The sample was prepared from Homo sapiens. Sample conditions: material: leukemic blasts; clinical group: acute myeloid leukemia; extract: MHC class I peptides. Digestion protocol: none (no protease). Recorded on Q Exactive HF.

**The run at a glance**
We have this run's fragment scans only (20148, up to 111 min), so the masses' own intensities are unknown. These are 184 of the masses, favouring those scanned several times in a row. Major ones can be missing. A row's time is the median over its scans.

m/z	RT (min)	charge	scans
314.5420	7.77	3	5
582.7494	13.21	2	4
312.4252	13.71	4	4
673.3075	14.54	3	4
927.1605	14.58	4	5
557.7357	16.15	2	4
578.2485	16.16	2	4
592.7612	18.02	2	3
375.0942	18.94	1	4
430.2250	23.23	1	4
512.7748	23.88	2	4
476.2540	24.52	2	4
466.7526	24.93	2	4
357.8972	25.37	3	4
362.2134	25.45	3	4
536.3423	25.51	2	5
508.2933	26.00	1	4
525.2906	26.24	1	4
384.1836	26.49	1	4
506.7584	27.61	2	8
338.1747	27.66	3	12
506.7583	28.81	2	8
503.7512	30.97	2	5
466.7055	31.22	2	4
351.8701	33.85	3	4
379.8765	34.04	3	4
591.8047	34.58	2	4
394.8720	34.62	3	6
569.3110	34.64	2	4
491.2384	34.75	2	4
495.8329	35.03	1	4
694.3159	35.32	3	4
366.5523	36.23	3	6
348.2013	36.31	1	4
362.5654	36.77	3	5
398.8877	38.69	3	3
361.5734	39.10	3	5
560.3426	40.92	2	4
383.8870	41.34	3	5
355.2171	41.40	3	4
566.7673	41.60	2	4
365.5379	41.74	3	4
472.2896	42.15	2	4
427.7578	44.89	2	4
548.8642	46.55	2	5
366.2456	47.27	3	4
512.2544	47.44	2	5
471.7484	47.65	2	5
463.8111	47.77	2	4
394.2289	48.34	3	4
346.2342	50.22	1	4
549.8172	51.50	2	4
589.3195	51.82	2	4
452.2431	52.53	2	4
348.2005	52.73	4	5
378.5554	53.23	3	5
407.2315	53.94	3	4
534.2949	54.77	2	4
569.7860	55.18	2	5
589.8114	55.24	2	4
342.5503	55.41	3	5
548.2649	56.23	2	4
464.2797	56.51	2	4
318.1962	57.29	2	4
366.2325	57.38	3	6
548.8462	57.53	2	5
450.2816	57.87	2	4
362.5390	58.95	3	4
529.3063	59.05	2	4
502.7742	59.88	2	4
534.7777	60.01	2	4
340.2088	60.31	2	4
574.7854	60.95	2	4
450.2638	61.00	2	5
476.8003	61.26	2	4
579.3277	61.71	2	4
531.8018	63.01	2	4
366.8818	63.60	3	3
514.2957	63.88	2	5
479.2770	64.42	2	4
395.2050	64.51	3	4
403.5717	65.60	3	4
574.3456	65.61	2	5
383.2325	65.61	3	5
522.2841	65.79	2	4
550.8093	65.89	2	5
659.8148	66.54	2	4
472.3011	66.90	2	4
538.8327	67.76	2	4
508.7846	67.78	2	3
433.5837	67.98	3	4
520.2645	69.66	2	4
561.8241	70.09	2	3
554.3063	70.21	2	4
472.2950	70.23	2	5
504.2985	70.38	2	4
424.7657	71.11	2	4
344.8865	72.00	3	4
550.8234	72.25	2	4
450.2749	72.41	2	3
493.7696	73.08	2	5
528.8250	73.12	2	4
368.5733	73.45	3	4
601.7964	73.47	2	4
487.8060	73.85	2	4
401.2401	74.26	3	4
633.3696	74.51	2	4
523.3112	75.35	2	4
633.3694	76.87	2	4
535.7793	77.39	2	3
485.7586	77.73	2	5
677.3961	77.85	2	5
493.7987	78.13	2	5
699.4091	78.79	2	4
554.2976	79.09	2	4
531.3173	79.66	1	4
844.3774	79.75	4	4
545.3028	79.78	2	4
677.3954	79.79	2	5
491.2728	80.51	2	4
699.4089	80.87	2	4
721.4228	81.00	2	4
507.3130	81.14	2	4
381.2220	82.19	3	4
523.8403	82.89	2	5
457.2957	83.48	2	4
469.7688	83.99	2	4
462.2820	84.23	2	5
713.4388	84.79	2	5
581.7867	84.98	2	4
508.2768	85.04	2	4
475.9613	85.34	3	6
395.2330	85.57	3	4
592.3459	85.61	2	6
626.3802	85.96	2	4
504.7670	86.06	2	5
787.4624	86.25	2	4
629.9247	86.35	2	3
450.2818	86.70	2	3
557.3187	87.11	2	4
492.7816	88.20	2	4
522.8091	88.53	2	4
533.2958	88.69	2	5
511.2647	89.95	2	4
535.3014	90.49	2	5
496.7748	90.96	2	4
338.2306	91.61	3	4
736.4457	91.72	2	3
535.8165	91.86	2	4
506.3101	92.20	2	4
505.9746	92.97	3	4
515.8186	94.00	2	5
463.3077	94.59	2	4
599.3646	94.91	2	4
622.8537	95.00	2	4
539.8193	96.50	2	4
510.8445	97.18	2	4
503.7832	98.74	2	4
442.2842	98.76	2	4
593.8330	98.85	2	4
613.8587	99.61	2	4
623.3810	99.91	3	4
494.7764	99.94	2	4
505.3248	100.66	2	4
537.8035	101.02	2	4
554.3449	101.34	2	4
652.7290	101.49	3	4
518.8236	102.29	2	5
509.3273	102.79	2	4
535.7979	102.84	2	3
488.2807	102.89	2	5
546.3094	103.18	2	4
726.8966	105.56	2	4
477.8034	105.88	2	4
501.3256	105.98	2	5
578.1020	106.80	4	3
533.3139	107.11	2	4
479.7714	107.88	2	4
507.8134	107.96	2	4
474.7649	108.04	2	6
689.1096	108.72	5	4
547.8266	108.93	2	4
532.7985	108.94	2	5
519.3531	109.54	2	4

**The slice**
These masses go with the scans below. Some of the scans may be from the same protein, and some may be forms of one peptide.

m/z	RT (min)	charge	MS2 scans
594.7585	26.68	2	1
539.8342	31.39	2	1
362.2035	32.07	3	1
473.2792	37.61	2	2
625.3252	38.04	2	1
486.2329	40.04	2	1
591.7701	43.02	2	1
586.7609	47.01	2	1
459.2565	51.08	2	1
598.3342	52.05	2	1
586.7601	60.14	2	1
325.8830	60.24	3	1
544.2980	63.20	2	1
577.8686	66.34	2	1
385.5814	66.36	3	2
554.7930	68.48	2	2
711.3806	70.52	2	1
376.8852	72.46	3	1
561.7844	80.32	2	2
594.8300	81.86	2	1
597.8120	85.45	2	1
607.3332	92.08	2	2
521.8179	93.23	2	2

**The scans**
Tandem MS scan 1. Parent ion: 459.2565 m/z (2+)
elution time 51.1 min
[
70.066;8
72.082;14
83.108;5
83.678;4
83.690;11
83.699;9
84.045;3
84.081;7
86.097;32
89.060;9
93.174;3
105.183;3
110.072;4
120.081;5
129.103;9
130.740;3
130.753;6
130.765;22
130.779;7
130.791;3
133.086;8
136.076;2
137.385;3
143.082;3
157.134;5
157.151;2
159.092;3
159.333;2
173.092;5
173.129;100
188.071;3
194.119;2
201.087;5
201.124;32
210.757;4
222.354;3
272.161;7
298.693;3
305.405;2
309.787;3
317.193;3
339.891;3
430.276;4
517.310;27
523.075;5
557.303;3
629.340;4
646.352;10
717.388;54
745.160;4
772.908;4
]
Explained peaks: 317.193 -> y3, 430.276 -> y4, 517.310 -> y5, 646.352 -> y6, 717.388 -> y7, 201.124 -> b2, 272.161 -> b3, 143.082 -> y2-H2O, 173.129 -> a2, 173.092 -> int AE-CO, 201.087 -> int AE, 84.045 -> imm E-H2O, 86.097 -> imm L/I
Match: SLAESLRAA
Certainty: 0.95
Close rivals: none found
Protein: Angiogenic factor with G patch and FHA domains 1 (AGGF1, Q8N302)

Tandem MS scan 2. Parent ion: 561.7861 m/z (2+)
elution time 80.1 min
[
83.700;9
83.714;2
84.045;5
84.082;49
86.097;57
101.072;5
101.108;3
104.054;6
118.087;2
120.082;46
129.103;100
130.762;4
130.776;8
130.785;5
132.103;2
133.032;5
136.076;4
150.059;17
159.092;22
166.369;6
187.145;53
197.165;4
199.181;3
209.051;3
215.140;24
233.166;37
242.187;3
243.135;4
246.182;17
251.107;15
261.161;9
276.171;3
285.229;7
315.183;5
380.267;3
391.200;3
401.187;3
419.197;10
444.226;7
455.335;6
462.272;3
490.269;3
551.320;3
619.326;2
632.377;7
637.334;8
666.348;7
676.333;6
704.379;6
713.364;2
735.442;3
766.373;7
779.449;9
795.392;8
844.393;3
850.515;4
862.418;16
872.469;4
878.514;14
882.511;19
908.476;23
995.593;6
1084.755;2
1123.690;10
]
Explained peaks: 150.059 -> y1, 251.107 -> y2, 419.197 -> y4, 676.333 -> y6, 862.418 -> y7, 261.161 -> b2, 704.379 -> b5, 872.469 -> b7, 401.187 -> y4-H2O, 233.166 -> a2, 444.226 -> int WKE, 84.045 -> imm E-H2O, 84.082 -> imm K-NH3, 86.097 -> imm L/I, 101.108 -> imm K, 104.054 -> imm M, 120.082 -> imm F, 159.092 -> imm W
Match: FLWKEPATM
Certainty: 0.99
Close rivals: none found
Protein: Ribosome quality control complex subunit TCF25 (TCF25, Q9BQ70)
Probable co-eluting peptide: KIFSGVFVKV (2+), giving 118.087 -> y1, 242.187 -> b2, 246.182 -> y2, 632.377 -> b6, 735.442 -> y7, 779.449 -> b7, 878.514 -> b8, 882.511 -> y8, 995.593 -> y9

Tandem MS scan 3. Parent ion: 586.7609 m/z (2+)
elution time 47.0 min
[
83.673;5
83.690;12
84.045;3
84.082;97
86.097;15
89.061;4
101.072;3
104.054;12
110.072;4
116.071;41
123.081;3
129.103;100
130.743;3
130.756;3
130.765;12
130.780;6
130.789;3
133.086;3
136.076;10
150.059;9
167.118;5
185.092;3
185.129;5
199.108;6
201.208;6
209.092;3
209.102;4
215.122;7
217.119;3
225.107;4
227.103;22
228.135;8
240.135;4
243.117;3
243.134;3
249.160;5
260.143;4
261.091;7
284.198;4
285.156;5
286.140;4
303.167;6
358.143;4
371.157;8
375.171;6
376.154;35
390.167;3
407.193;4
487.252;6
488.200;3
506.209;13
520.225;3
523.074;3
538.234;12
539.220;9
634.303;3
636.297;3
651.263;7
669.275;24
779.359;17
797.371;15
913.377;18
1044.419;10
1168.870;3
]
Explained peaks: 150.059 -> y1, 376.154 -> y3, 539.220 -> y4, 913.377 -> y7, 1044.419 -> y8, 260.143 -> b2, 506.209 -> b4, 634.303 -> b5, 797.371 -> b6, 261.091 -> y2-H2O, 358.143 -> y3-H2O, 243.117 -> b2-NH3, 488.200 -> b4-H2O, 779.359 -> b6-H2O, 375.171 -> int MDK, 390.167 -> int YPE, 407.193 -> int DKY, 538.234 -> int MDKY, 84.045 -> imm E-H2O, 84.082 -> imm K-NH3, 104.054 -> imm M, 136.076 -> imm Y
Match: KMMDKYPEM
Certainty: 0.99
Close rivals: none found
Protein: Mast cell carboxypeptidase A (CPA3, P15088)

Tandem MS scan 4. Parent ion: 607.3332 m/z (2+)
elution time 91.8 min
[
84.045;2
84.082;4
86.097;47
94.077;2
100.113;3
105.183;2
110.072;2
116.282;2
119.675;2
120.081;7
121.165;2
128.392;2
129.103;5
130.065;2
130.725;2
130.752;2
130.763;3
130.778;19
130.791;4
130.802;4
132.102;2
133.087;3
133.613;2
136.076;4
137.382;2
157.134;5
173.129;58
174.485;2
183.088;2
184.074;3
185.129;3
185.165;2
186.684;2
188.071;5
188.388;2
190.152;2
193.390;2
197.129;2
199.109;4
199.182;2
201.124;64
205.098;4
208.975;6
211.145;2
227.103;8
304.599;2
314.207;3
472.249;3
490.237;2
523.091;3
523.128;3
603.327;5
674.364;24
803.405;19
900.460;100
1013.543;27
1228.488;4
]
Explained peaks: 205.098 -> y1, 490.237 -> y3, 603.327 -> y4, 674.364 -> y5, 803.405 -> y6, 900.460 -> y7, 1013.543 -> y8, 201.124 -> b2, 314.207 -> b3, 173.129 -> a2, 157.134 -> int AL-CO, 185.129 -> int AL, 199.109 -> int PE-CO, 211.145 -> int LP, 227.103 -> int PE, 84.045 -> imm E-H2O, 86.097 -> imm L/I
Match: TVLPEALERW
Certainty: 0.99
Close rivals: none found
Protein: Glycogen phosphorylase, liver form (PYGL, P06737) (or a close relative)

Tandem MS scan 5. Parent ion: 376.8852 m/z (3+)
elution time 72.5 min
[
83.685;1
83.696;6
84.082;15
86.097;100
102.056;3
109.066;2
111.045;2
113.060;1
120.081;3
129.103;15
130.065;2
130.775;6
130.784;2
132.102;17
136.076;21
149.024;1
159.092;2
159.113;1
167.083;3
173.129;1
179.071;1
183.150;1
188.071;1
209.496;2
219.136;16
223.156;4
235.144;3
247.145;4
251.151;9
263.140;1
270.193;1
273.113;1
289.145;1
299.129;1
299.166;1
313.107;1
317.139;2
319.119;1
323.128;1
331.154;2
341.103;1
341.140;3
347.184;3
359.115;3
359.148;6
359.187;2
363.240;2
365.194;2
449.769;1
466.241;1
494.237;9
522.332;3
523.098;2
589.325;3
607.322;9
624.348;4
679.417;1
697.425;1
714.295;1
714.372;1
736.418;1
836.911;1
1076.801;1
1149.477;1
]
Explained peaks: 132.102 -> y1, 522.332 -> y4, 251.151 -> b2, 365.194 -> b3, 494.237 -> b4, 607.322 -> b5, 347.184 -> b3-H2O, 223.156 -> a2, 466.241 -> a4, 235.144 -> int VY-CO, 263.140 -> int VY, 84.082 -> imm K-NH3, 86.097 -> imm L/I, 102.056 -> imm E, 136.076 -> imm Y
Match: HLNEIKVYI
Certainty: 0.98
Close rivals: none found
Protein: Mast cell carboxypeptidase A (CPA3, P15088)

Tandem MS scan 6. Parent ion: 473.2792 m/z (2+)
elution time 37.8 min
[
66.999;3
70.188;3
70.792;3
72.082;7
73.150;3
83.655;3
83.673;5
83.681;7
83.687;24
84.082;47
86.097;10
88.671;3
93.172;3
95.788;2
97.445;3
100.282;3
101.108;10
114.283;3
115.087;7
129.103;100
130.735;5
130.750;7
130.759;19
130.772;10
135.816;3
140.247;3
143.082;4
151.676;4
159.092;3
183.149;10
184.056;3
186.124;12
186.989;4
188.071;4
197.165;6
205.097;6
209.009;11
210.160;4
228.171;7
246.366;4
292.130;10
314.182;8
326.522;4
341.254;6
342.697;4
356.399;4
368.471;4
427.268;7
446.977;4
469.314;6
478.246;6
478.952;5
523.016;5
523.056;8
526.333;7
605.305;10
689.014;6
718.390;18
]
Explained peaks: 205.097 -> y1, 292.130 -> y2, 605.305 -> y6, 718.390 -> y7, 228.171 -> b2, 341.254 -> b3, 469.314 -> b5, 526.333 -> b6, 210.160 -> b2-H2O, 101.108 -> a1, 314.182 -> int GAGK, 72.082 -> imm V, 84.082 -> imm K-NH3, 86.097 -> imm L/I, 159.092 -> imm W
Match: KVIGAGKSW
Certainty: 0.99
Close rivals: none found
Protein: Cysteine and glycine-rich protein 1 (CSRP1, P21291)

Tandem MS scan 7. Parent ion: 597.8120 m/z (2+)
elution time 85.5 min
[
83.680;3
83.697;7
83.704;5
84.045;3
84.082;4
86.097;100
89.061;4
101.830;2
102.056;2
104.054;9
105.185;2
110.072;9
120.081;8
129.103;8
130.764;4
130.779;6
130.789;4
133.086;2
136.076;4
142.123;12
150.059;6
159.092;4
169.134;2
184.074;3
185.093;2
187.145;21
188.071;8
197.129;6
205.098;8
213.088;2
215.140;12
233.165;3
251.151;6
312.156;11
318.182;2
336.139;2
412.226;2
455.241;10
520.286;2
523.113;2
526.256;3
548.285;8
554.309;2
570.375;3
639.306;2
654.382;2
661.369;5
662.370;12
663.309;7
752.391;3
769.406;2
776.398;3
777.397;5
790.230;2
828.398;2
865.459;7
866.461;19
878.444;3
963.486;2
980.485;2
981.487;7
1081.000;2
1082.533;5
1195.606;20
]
Explained peaks: 205.098 -> y1, 318.182 -> y2, 455.241 -> y3, 554.309 -> y4, 865.459 -> y7, 980.485 -> y8, 215.140 -> b2, 197.129 -> b2-H2O, 312.156 -> b3-H2O, 187.145 -> a2, 185.093 -> int DP-CO, 213.088 -> int DP, 251.151 -> int HI, 548.285 -> int PDVVH, 661.369 -> int PDVVHI, 86.097 -> imm L/I, 110.072 -> imm H, 159.092 -> imm W
Match: ITDPDVVHIW
Certainty: 0.99
Close rivals: none found
Protein: Plexin-C1 (PLXNC1, O60486)

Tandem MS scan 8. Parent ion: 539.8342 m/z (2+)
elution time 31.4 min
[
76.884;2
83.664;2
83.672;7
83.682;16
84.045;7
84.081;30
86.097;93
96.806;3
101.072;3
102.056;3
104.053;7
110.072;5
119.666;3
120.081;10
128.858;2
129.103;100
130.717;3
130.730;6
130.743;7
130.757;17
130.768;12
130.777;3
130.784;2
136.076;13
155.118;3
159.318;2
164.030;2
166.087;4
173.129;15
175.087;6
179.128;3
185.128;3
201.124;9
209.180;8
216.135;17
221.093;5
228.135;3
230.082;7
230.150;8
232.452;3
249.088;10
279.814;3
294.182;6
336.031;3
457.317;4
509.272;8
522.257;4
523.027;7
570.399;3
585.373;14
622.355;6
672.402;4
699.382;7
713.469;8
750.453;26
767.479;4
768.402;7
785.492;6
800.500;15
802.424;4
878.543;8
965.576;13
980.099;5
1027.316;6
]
Explained peaks: 166.087 -> y1, 294.182 -> y2, 509.272 -> y4, 622.355 -> y5, 750.453 -> y6, 878.543 -> y7, 965.576 -> y8, 201.124 -> b2, 457.317 -> b4, 570.399 -> b5, 785.492 -> b7, 767.479 -> b7-H2O, 173.129 -> a2, 84.081 -> imm K-NH3, 86.097 -> imm L/I, 120.081 -> imm F
Match: ISKKINTKF
Certainty: 0.99
Close rivals: none found
Protein: 26S proteasome non-ATPase regulatory subunit 12 (PSMD12, O00232)

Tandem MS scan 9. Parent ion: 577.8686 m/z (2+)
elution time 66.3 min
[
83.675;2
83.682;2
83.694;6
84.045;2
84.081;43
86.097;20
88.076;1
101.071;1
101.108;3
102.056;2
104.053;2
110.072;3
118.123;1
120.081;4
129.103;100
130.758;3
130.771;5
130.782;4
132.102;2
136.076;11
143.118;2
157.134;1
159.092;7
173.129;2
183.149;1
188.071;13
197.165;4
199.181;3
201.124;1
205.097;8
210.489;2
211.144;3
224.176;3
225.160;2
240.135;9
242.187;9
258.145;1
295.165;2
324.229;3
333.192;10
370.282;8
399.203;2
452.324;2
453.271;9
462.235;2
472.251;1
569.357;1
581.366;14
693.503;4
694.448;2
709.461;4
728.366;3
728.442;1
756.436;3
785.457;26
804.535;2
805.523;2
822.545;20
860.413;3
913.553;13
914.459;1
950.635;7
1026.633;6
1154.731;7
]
Explained peaks: 205.097 -> y1, 333.192 -> y2, 462.235 -> y3, 785.457 -> y6, 913.553 -> y7, 1026.633 -> y8, 242.187 -> b2, 370.282 -> b3, 693.503 -> b6, 822.545 -> b7, 950.635 -> b8, 224.176 -> b2-H2O, 225.160 -> b2-NH3, 804.535 -> b7-H2O, 805.523 -> b7-NH3, 101.108 -> a1, 569.357 -> precursor-NH3++, 1154.731 -> precursor, 324.229 -> int PLL, 452.324 -> int LKPL, 453.271 -> int PLLE, 581.366 -> int PLLEK, 84.045 -> imm E-H2O, 84.081 -> imm K-NH3, 86.097 -> imm L/I, 102.056 -> imm E, 159.092 -> imm W
Match: KLKPLLEKW
Certainty: 0.99
Close rivals: none found
Protein: POU domain, class 2, transcription factor 1 (POU2F1, P14859) (or a close relative)

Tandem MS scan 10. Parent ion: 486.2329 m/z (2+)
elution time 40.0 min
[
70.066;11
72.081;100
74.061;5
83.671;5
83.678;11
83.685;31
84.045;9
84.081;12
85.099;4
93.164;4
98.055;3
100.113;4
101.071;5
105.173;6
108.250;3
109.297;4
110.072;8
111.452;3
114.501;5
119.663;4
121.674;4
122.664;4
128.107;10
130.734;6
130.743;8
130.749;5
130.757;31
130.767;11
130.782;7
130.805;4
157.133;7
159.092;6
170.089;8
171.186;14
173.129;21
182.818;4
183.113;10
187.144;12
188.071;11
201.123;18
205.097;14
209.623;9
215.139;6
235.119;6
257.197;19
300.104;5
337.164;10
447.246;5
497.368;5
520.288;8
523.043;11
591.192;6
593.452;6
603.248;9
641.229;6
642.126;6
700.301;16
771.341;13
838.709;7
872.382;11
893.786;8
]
Explained peaks: 205.097 -> y1, 603.248 -> y5, 700.301 -> y6, 771.341 -> y7, 872.382 -> y8, 201.123 -> b2, 183.113 -> b2-H2O, 173.129 -> a2, 70.066 -> imm P, 72.081 -> imm V, 74.061 -> imm T, 110.072 -> imm H, 159.092 -> imm W
Match: VTAPHSSSW
Certainty: 0.99
Close rivals: none found
Protein: Phosphatidylserine lipase ABHD16A (ABHD16A, O95870)

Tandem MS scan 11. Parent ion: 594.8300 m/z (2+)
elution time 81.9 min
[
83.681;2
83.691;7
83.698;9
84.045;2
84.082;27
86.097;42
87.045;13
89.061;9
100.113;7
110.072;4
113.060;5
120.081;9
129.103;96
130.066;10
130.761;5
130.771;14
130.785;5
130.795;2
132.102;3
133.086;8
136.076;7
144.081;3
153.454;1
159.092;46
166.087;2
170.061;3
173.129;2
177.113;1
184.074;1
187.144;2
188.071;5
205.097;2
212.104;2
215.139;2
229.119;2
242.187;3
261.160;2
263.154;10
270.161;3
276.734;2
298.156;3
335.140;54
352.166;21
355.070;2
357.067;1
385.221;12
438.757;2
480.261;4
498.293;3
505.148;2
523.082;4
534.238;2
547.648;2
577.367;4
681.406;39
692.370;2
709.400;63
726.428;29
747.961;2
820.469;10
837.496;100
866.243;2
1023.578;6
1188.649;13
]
Explained peaks: 166.087 -> y1, 352.166 -> y2, 480.261 -> y3, 385.221 -> b3, 709.400 -> b6, 837.496 -> b7, 1023.578 -> b8, 692.370 -> b6-NH3, 820.469 -> b7-NH3, 681.406 -> a6, 1188.649 -> precursor, 212.104 -> int PN, 229.119 -> int VE, 242.187 -> int IK, 84.045 -> imm E-H2O, 84.082 -> imm K-NH3, 86.097 -> imm L/I, 120.081 -> imm F, 159.092 -> imm W
Match: RVEPNIKWF
Certainty: 0.95
Close rivals: none found
Protein: Nucleolar GTP-binding protein 2 (GNL2, Q13823)

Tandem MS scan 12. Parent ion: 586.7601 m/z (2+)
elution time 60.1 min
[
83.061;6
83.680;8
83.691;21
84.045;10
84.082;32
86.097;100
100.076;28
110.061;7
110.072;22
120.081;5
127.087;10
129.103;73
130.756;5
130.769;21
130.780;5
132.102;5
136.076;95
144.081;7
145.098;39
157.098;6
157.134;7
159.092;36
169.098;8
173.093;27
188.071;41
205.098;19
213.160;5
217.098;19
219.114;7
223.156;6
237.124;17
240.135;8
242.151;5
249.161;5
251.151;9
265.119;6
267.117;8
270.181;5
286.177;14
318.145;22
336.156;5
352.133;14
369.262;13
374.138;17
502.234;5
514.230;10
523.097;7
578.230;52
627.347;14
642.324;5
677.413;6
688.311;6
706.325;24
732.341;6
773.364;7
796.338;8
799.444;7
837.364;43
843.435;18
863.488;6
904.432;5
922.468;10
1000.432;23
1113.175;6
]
Explained peaks: 205.098 -> y1, 352.133 -> y2, 578.230 -> y4, 706.325 -> y5, 837.364 -> y6, 1000.432 -> y7, 173.093 -> b2, 336.156 -> b3, 514.230 -> y4-CH4SO, 642.324 -> y5-CH4SO, 688.311 -> y5-H2O, 773.364 -> y6-CH4SO, 318.145 -> b3-H2O, 904.432 -> b8-CH4SO, 145.098 -> a2, 374.138 -> int PEM[Oxidation], 502.234 -> int KPEM[Oxidation], 84.045 -> imm E-H2O, 84.082 -> imm K-NH3, 136.076 -> imm Y, 159.092 -> imm W
Match: ATYMKPEM[Oxidation]W
Certainty: 0.99
Close rivals: none found
Protein: Eukaryotic translation initiation factor 3 subunit C-like protein (EIF3CL, B5ME19) (or a close relative)

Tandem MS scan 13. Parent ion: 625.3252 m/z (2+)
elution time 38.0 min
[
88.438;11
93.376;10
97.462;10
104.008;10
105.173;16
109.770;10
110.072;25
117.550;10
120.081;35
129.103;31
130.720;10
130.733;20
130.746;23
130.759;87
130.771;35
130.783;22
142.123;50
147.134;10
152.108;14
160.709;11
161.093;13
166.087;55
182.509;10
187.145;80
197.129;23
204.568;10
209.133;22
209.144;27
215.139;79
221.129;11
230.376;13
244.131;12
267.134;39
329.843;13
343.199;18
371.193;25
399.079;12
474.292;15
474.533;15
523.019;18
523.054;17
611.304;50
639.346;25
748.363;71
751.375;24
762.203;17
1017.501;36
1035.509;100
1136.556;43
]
Explained peaks: 166.087 -> y1, 267.134 -> y2, 611.304 -> y5, 748.363 -> y6, 1035.509 -> y9, 1136.556 -> y10, 215.139 -> b2, 639.346 -> b6, 1017.501 -> y9-H2O, 197.129 -> b2-H2O, 371.193 -> b4-H2O, 187.145 -> a2, 110.072 -> imm H, 120.081 -> imm F
Match: ITSSIHSKETF
Certainty: 0.99
Close rivals: none found
Protein: DNA polymerase epsilon catalytic subunit A (POLE, Q07864)

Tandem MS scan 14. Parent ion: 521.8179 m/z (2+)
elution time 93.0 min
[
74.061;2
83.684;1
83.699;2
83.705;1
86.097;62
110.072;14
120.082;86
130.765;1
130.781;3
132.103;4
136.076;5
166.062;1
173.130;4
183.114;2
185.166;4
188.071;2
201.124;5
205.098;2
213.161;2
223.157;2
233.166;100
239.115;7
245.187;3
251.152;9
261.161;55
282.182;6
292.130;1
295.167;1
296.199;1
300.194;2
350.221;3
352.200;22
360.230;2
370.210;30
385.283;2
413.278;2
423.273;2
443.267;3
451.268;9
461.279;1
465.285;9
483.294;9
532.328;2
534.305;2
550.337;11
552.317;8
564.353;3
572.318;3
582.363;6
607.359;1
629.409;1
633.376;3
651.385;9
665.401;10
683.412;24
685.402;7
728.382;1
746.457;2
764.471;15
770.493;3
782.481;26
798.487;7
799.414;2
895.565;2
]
Explained peaks: 132.103 -> y1, 370.210 -> y3, 483.294 -> y4, 582.363 -> y5, 683.412 -> y6, 782.481 -> y7, 895.565 -> y8, 261.161 -> b2, 360.230 -> b3, 461.279 -> b4, 352.200 -> y3-H2O, 465.285 -> y4-H2O, 564.353 -> y5-H2O, 665.401 -> y6-H2O, 764.471 -> y7-H2O, 443.267 -> b4-H2O, 233.166 -> a2, 173.130 -> int VT-CO, 183.114 -> int VT-H2O, 185.166 -> int LV-CO, 201.124 -> int VT, 213.161 -> int LV, 223.157 -> int IH-CO, 239.115 -> int HT, 251.152 -> int IH, 282.182 -> int VTV-H2O, 300.194 -> int VTV, 350.221 -> int VIH, 413.278 -> int LVTV, 451.268 -> int TVIH, 74.061 -> imm T, 86.097 -> imm L/I, 110.072 -> imm H, 120.082 -> imm F
Match: FLVTVIHTL
Certainty: 0.99
Close rivals: none found
Protein: Plexin-C1 (PLXNC1, O60486)

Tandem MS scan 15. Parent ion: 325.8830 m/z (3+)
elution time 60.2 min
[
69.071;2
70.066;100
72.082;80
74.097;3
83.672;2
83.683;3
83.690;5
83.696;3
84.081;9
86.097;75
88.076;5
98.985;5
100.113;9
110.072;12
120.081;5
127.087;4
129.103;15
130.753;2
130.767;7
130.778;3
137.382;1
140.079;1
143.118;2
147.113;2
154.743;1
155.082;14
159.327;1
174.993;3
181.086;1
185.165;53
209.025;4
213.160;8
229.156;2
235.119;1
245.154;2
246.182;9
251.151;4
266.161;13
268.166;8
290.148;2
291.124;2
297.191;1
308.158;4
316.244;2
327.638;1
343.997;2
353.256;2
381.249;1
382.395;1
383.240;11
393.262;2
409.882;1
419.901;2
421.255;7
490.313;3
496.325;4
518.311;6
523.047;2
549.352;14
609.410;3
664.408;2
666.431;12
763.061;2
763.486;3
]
Explained peaks: 246.182 -> y2, 383.240 -> y3, 496.325 -> y4, 609.410 -> y5, 666.431 -> y6, 763.486 -> y7, 213.160 -> b2, 229.156 -> y2-NH3, 185.165 -> a2, 127.087 -> int PG-CO, 155.082 -> int PG, 251.151 -> int IH, 266.161 -> int HK, 268.166 -> int LPG, 381.249 -> int LPGL, 421.255 -> int GLIH, 518.311 -> int PGLIH, 70.066 -> imm P, 72.082 -> imm V, 84.081 -> imm K-NH3, 86.097 -> imm L/I, 110.072 -> imm H
Match: VLPGLIHKV
Certainty: 0.99
Close rivals: none found
Protein: GDP-L-fucose synthase (GFUS, Q13630)

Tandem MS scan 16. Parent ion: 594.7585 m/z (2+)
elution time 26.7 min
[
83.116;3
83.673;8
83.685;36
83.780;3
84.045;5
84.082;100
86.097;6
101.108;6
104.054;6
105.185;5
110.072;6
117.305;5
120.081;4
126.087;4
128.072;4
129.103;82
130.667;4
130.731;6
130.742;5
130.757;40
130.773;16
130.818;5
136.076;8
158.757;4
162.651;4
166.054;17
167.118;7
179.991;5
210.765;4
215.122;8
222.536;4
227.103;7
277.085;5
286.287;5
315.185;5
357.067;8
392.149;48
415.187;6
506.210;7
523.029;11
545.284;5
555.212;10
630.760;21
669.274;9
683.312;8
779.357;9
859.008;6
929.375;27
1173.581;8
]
Compared with scan 3, the neutral mass is about 16.00 Da heavier. Shared peaks include scan 3's b4. Moved by the same mass: that scan's y1 to 166.054, y3 to 392.149, y4 to 555.212, y7 to 929.375.
Explained peaks: 166.054 -> y1, 392.149 -> y3, 555.212 -> y4, 683.312 -> y5, 929.375 -> y7, 506.210 -> b4, 277.085 -> y2-H2O, 779.357 -> b6-H2O, 101.108 -> a1, 84.045 -> imm E-H2O, 84.082 -> imm K-NH3, 104.054 -> imm M, 136.076 -> imm Y
Match: KMMDKYPEM[Oxidation]
Certainty: 0.99
Close rivals: none found
Protein: Mast cell carboxypeptidase A (CPA3, P15088)

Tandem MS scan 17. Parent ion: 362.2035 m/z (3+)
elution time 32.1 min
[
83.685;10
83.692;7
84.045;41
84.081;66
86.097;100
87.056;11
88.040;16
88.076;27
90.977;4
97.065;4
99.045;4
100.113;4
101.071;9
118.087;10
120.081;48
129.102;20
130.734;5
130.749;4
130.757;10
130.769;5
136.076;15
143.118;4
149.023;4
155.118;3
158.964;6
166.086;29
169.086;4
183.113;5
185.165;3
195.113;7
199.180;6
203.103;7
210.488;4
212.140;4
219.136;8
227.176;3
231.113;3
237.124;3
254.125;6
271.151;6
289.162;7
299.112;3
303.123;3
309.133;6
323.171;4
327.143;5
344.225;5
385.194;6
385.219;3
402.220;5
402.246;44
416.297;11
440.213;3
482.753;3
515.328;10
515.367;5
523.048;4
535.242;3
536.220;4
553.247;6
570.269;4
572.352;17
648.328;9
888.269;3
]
Explained peaks: 402.246 -> y3, 515.328 -> y4, 572.352 -> y5, 271.151 -> b2, 385.194 -> b3, 570.269 -> b5, 385.219 -> y3-NH3, 254.125 -> b2-NH3, 553.247 -> b5-NH3, 87.056 -> a1, 84.045 -> imm Q-NH3, 86.097 -> imm L/I, 101.071 -> imm Q
Match: NRNQGLNRL
Certainty: 0.99
Close rivals: none found
Protein: Ribosome quality control complex subunit TCF25 (TCF25, Q9BQ70)

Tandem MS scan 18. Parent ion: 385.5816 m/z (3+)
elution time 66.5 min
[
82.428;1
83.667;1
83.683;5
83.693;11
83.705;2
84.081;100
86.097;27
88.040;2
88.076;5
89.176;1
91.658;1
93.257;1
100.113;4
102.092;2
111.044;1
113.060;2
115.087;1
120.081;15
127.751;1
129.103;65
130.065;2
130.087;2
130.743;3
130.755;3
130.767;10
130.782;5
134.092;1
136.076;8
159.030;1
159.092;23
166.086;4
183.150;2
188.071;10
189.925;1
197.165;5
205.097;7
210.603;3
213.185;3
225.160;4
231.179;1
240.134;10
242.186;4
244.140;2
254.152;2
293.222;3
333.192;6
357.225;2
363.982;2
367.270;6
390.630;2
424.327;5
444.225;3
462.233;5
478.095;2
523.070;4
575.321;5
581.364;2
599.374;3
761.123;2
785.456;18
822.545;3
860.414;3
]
The same neutral mass as scan 9, in a different charge state and at about the same time. The peaks in common include scan 9's b2, b7, y1, y2, y3 and y6.
Explained peaks: 205.097 -> y1, 333.192 -> y2, 462.233 -> y3, 575.321 -> y4, 785.456 -> y6, 242.186 -> b2, 822.545 -> b7, 444.225 -> y3-H2O, 225.160 -> b2-NH3, 581.364 -> int PLLEK, 84.081 -> imm K-NH3, 86.097 -> imm L/I, 159.092 -> imm W
Match: KLKPLLEKW
Certainty: 0.99
Close rivals: none found
Protein: POU domain, class 2, transcription factor 1 (POU2F1, P14859) (or a close relative)

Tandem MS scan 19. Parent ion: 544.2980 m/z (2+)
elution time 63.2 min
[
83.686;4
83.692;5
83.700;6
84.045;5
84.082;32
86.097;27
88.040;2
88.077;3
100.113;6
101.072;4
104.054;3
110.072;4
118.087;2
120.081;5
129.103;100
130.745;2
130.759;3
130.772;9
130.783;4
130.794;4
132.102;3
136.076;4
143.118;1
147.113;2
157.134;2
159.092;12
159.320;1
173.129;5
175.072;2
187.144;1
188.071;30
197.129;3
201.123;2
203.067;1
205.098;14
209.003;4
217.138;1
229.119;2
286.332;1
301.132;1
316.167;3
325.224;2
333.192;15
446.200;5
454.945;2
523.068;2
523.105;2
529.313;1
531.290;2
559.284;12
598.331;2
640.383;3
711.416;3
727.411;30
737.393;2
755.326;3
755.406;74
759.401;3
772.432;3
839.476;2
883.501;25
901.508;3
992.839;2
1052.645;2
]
Explained peaks: 205.098 -> y1, 333.192 -> y2, 529.313 -> y4, 203.067 -> b2, 446.200 -> b4, 559.284 -> b5, 755.406 -> b7, 883.501 -> b8, 316.167 -> y2-NH3, 737.393 -> b7-H2O, 88.040 -> a1, 175.072 -> a2, 531.290 -> a5, 727.411 -> a7, 325.224 -> int PVK, 84.082 -> imm K-NH3, 86.097 -> imm L/I, 159.092 -> imm W
Match: DSSRLPVKW
Certainty: 0.99
Close rivals: none found
Protein: Megakaryocyte-associated tyrosine-protein kinase (MATK, P42679)

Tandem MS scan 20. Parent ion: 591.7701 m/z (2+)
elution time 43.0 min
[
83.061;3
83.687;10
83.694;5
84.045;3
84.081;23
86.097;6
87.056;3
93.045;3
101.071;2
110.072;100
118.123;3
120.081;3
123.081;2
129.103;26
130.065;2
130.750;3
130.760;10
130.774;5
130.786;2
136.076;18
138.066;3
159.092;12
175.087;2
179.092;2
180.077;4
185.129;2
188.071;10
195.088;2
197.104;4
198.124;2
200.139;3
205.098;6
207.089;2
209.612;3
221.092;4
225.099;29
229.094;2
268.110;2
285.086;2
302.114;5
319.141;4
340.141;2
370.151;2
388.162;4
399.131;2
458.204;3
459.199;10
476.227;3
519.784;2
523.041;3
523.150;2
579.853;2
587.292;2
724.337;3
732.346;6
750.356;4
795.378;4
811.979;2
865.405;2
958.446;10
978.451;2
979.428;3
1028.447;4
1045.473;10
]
Explained peaks: 205.098 -> y1, 319.141 -> y2, 724.337 -> y5, 795.378 -> y6, 958.446 -> y7, 1045.473 -> y8, 225.099 -> b2, 388.162 -> b3, 459.199 -> b4, 587.292 -> b5, 750.356 -> b6, 978.451 -> b8, 302.114 -> y2-NH3, 1028.447 -> y8-NH3, 207.089 -> b2-H2O, 370.151 -> b3-H2O, 732.346 -> b6-H2O, 197.104 -> a2, 200.139 -> int AK, 229.094 -> int NN, 84.081 -> imm K-NH3, 87.056 -> imm N, 110.072 -> imm H, 136.076 -> imm Y, 159.092 -> imm W
Match: HSYAKYNNW
Certainty: 0.99
Close rivals: none found
Protein: Mast cell carboxypeptidase A (CPA3, P15088)

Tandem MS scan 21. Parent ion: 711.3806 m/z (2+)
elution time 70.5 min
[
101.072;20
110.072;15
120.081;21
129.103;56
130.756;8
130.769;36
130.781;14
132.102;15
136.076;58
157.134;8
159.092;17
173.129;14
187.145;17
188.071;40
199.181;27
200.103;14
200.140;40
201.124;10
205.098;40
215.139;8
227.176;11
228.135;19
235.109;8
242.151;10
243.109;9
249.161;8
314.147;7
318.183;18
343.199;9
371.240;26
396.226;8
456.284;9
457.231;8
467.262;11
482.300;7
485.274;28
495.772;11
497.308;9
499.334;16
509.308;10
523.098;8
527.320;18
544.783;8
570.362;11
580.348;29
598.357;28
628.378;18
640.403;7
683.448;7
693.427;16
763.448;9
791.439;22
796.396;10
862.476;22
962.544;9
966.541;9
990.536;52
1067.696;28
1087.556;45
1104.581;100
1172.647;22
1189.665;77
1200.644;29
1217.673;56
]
Explained peaks: 205.098 -> y1, 318.183 -> y2, 371.240 -> b3, 499.334 -> b4, 628.378 -> b5, 791.439 -> b6, 396.226 -> b6++, 862.476 -> b7, 990.536 -> b8, 495.772 -> b8++, 1104.581 -> b9, 1217.673 -> b10, 1087.556 -> b9-NH3, 1200.644 -> b10-NH3, 763.448 -> a6, 962.544 -> a8, 1189.665 -> a10, 314.147 -> int AQN, 101.072 -> imm Q, 136.076 -> imm Y, 159.092 -> imm W
Match: RTIKEYAQNIW
Certainty: 0.99
Close rivals: none found
Protein: Glycogen phosphorylase, liver form (PYGL, P06737)

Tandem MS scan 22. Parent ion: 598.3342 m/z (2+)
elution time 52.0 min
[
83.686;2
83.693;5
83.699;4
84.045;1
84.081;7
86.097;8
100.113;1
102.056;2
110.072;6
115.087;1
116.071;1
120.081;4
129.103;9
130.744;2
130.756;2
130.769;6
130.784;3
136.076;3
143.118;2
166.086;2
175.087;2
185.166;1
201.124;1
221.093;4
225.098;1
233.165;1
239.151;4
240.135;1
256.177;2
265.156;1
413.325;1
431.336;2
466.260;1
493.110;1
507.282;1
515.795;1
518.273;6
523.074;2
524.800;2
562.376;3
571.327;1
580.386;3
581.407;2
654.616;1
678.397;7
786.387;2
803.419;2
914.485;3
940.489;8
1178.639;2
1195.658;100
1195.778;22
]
Explained peaks: 166.086 -> y1, 265.156 -> y2, 678.397 -> y5, 940.489 -> y7, 256.177 -> b2, 518.273 -> b4, 803.419 -> b6, 466.260 -> b7++, 515.795 -> b8++, 239.151 -> b2-NH3, 786.387 -> b6-NH3, 914.485 -> b7-NH3, 507.282 -> b8-NH3++, 1195.658 -> precursor, 84.045 -> imm E-H2O, 84.081 -> imm K-NH3, 102.056 -> imm E, 120.081 -> imm F
Match: VRFDREKVF
Certainty: 0.99
Close rivals: none found
Protein: Mast cell carboxypeptidase A (CPA3, P15088)

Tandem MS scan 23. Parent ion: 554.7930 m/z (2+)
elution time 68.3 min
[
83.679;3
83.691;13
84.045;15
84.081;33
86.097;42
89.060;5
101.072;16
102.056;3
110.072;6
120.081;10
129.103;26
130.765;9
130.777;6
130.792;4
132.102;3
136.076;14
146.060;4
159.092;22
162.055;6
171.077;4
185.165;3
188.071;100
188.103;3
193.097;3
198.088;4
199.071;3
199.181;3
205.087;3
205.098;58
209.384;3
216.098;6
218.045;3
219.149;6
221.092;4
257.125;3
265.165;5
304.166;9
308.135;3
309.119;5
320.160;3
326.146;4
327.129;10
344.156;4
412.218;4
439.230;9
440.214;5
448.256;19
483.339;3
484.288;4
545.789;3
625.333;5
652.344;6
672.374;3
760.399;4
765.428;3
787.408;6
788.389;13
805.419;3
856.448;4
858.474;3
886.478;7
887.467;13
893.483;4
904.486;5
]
Explained peaks: 205.098 -> y1, 304.166 -> y2, 652.344 -> y5, 765.428 -> y6, 893.483 -> y7, 216.098 -> b2, 344.156 -> b3, 805.419 -> b7, 904.486 -> b8, 198.088 -> b2-H2O, 199.071 -> b2-NH3, 326.146 -> b3-H2O, 327.129 -> b3-NH3, 439.230 -> b4-H2O, 440.214 -> b4-NH3, 625.333 -> b6-NH3, 787.408 -> b7-H2O, 788.389 -> b7-NH3, 886.478 -> b8-H2O, 887.467 -> b8-NH3, 101.072 -> a1, 188.103 -> a2, 545.789 -> precursor-H2O++, 193.097 -> int GY-CO, 221.092 -> int GY, 320.160 -> int GYV, 448.256 -> int KGYV, 84.045 -> imm Q-NH3, 84.081 -> imm K-NH3, 86.097 -> imm L/I, 136.076 -> imm Y, 159.092 -> imm W
Match: QSQIKGYVW
Certainty: 0.99
Close rivals: none found
Protein: Gamma-secretase subunit PEN-2 (PSENEN, Q9NZ42)

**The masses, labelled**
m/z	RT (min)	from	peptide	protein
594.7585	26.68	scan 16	KMMDKYPEM[Oxidation]	CPA3
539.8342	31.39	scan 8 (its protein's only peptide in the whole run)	ISKKINTKF	PSMD12 (rests on one peptide)
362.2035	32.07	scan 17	NRNQGLNRL	TCF25
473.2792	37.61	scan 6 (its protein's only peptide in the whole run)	KVIGAGKSW	CSRP1 (rests on one peptide)
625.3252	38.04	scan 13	ITSSIHSKETF	POLE
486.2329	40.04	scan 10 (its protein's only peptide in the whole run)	VTAPHSSSW	ABHD16A (rests on one peptide)
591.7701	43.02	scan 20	HSYAKYNNW	CPA3
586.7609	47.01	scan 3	KMMDKYPEM	CPA3
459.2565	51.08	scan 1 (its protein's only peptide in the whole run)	SLAESLRAA	AGGF1 (rests on one peptide)
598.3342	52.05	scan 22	VRFDREKVF	CPA3
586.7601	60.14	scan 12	ATYMKPEM[Oxidation]W	EIF3CL (or a close relative)
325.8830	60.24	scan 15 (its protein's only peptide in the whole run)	VLPGLIHKV	GFUS (rests on one peptide)
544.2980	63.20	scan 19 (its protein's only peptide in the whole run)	DSSRLPVKW	MATK (rests on one peptide)
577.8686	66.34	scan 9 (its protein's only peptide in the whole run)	KLKPLLEKW	POU2F1 (or a close relative) (rests on one peptide)
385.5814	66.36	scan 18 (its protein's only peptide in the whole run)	KLKPLLEKW	POU2F1 (or a close relative) (rests on one peptide)
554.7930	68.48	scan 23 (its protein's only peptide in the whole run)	QSQIKGYVW	PSENEN (rests on one peptide)
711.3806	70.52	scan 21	RTIKEYAQNIW	PYGL
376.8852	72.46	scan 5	HLNEIKVYI	CPA3
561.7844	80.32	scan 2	FLWKEPATM	TCF25
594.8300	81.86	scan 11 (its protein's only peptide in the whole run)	RVEPNIKWF	GNL2 (rests on one peptide)
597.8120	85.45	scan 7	ITDPDVVHIW	PLXNC1
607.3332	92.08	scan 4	TVLPEALERW	PYGL (or a close relative)
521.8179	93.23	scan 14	FLVTVIHTL	PLXNC1

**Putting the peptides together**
- Scans 2 and 17: 2 peptides of Ribosome quality control complex subunit TCF25 (TCF25, Q9BQ70). These scans cover residues 508-516 and 637-645 of its 676 residues.
- Scans 3, 5, 16, 20 and 22: 4 peptides of Mast cell carboxypeptidase A (CPA3, P15088). These scans cover residues 19-27, 114-122, 131-139 and 293-301 of its 417 residues.
- Scans 4 and 21: 2 peptides of Glycogen phosphorylase, liver form (PYGL, P06737). These scans cover residues 379-388 and 816-826 of its 847 residues. 1 of the peptides could also come from a close relative.
- Scans 7 and 14: 2 peptides of Plexin-C1 (PLXNC1, O60486). These scans cover residues 1065-1073 and 1400-1409 of its 1568 residues.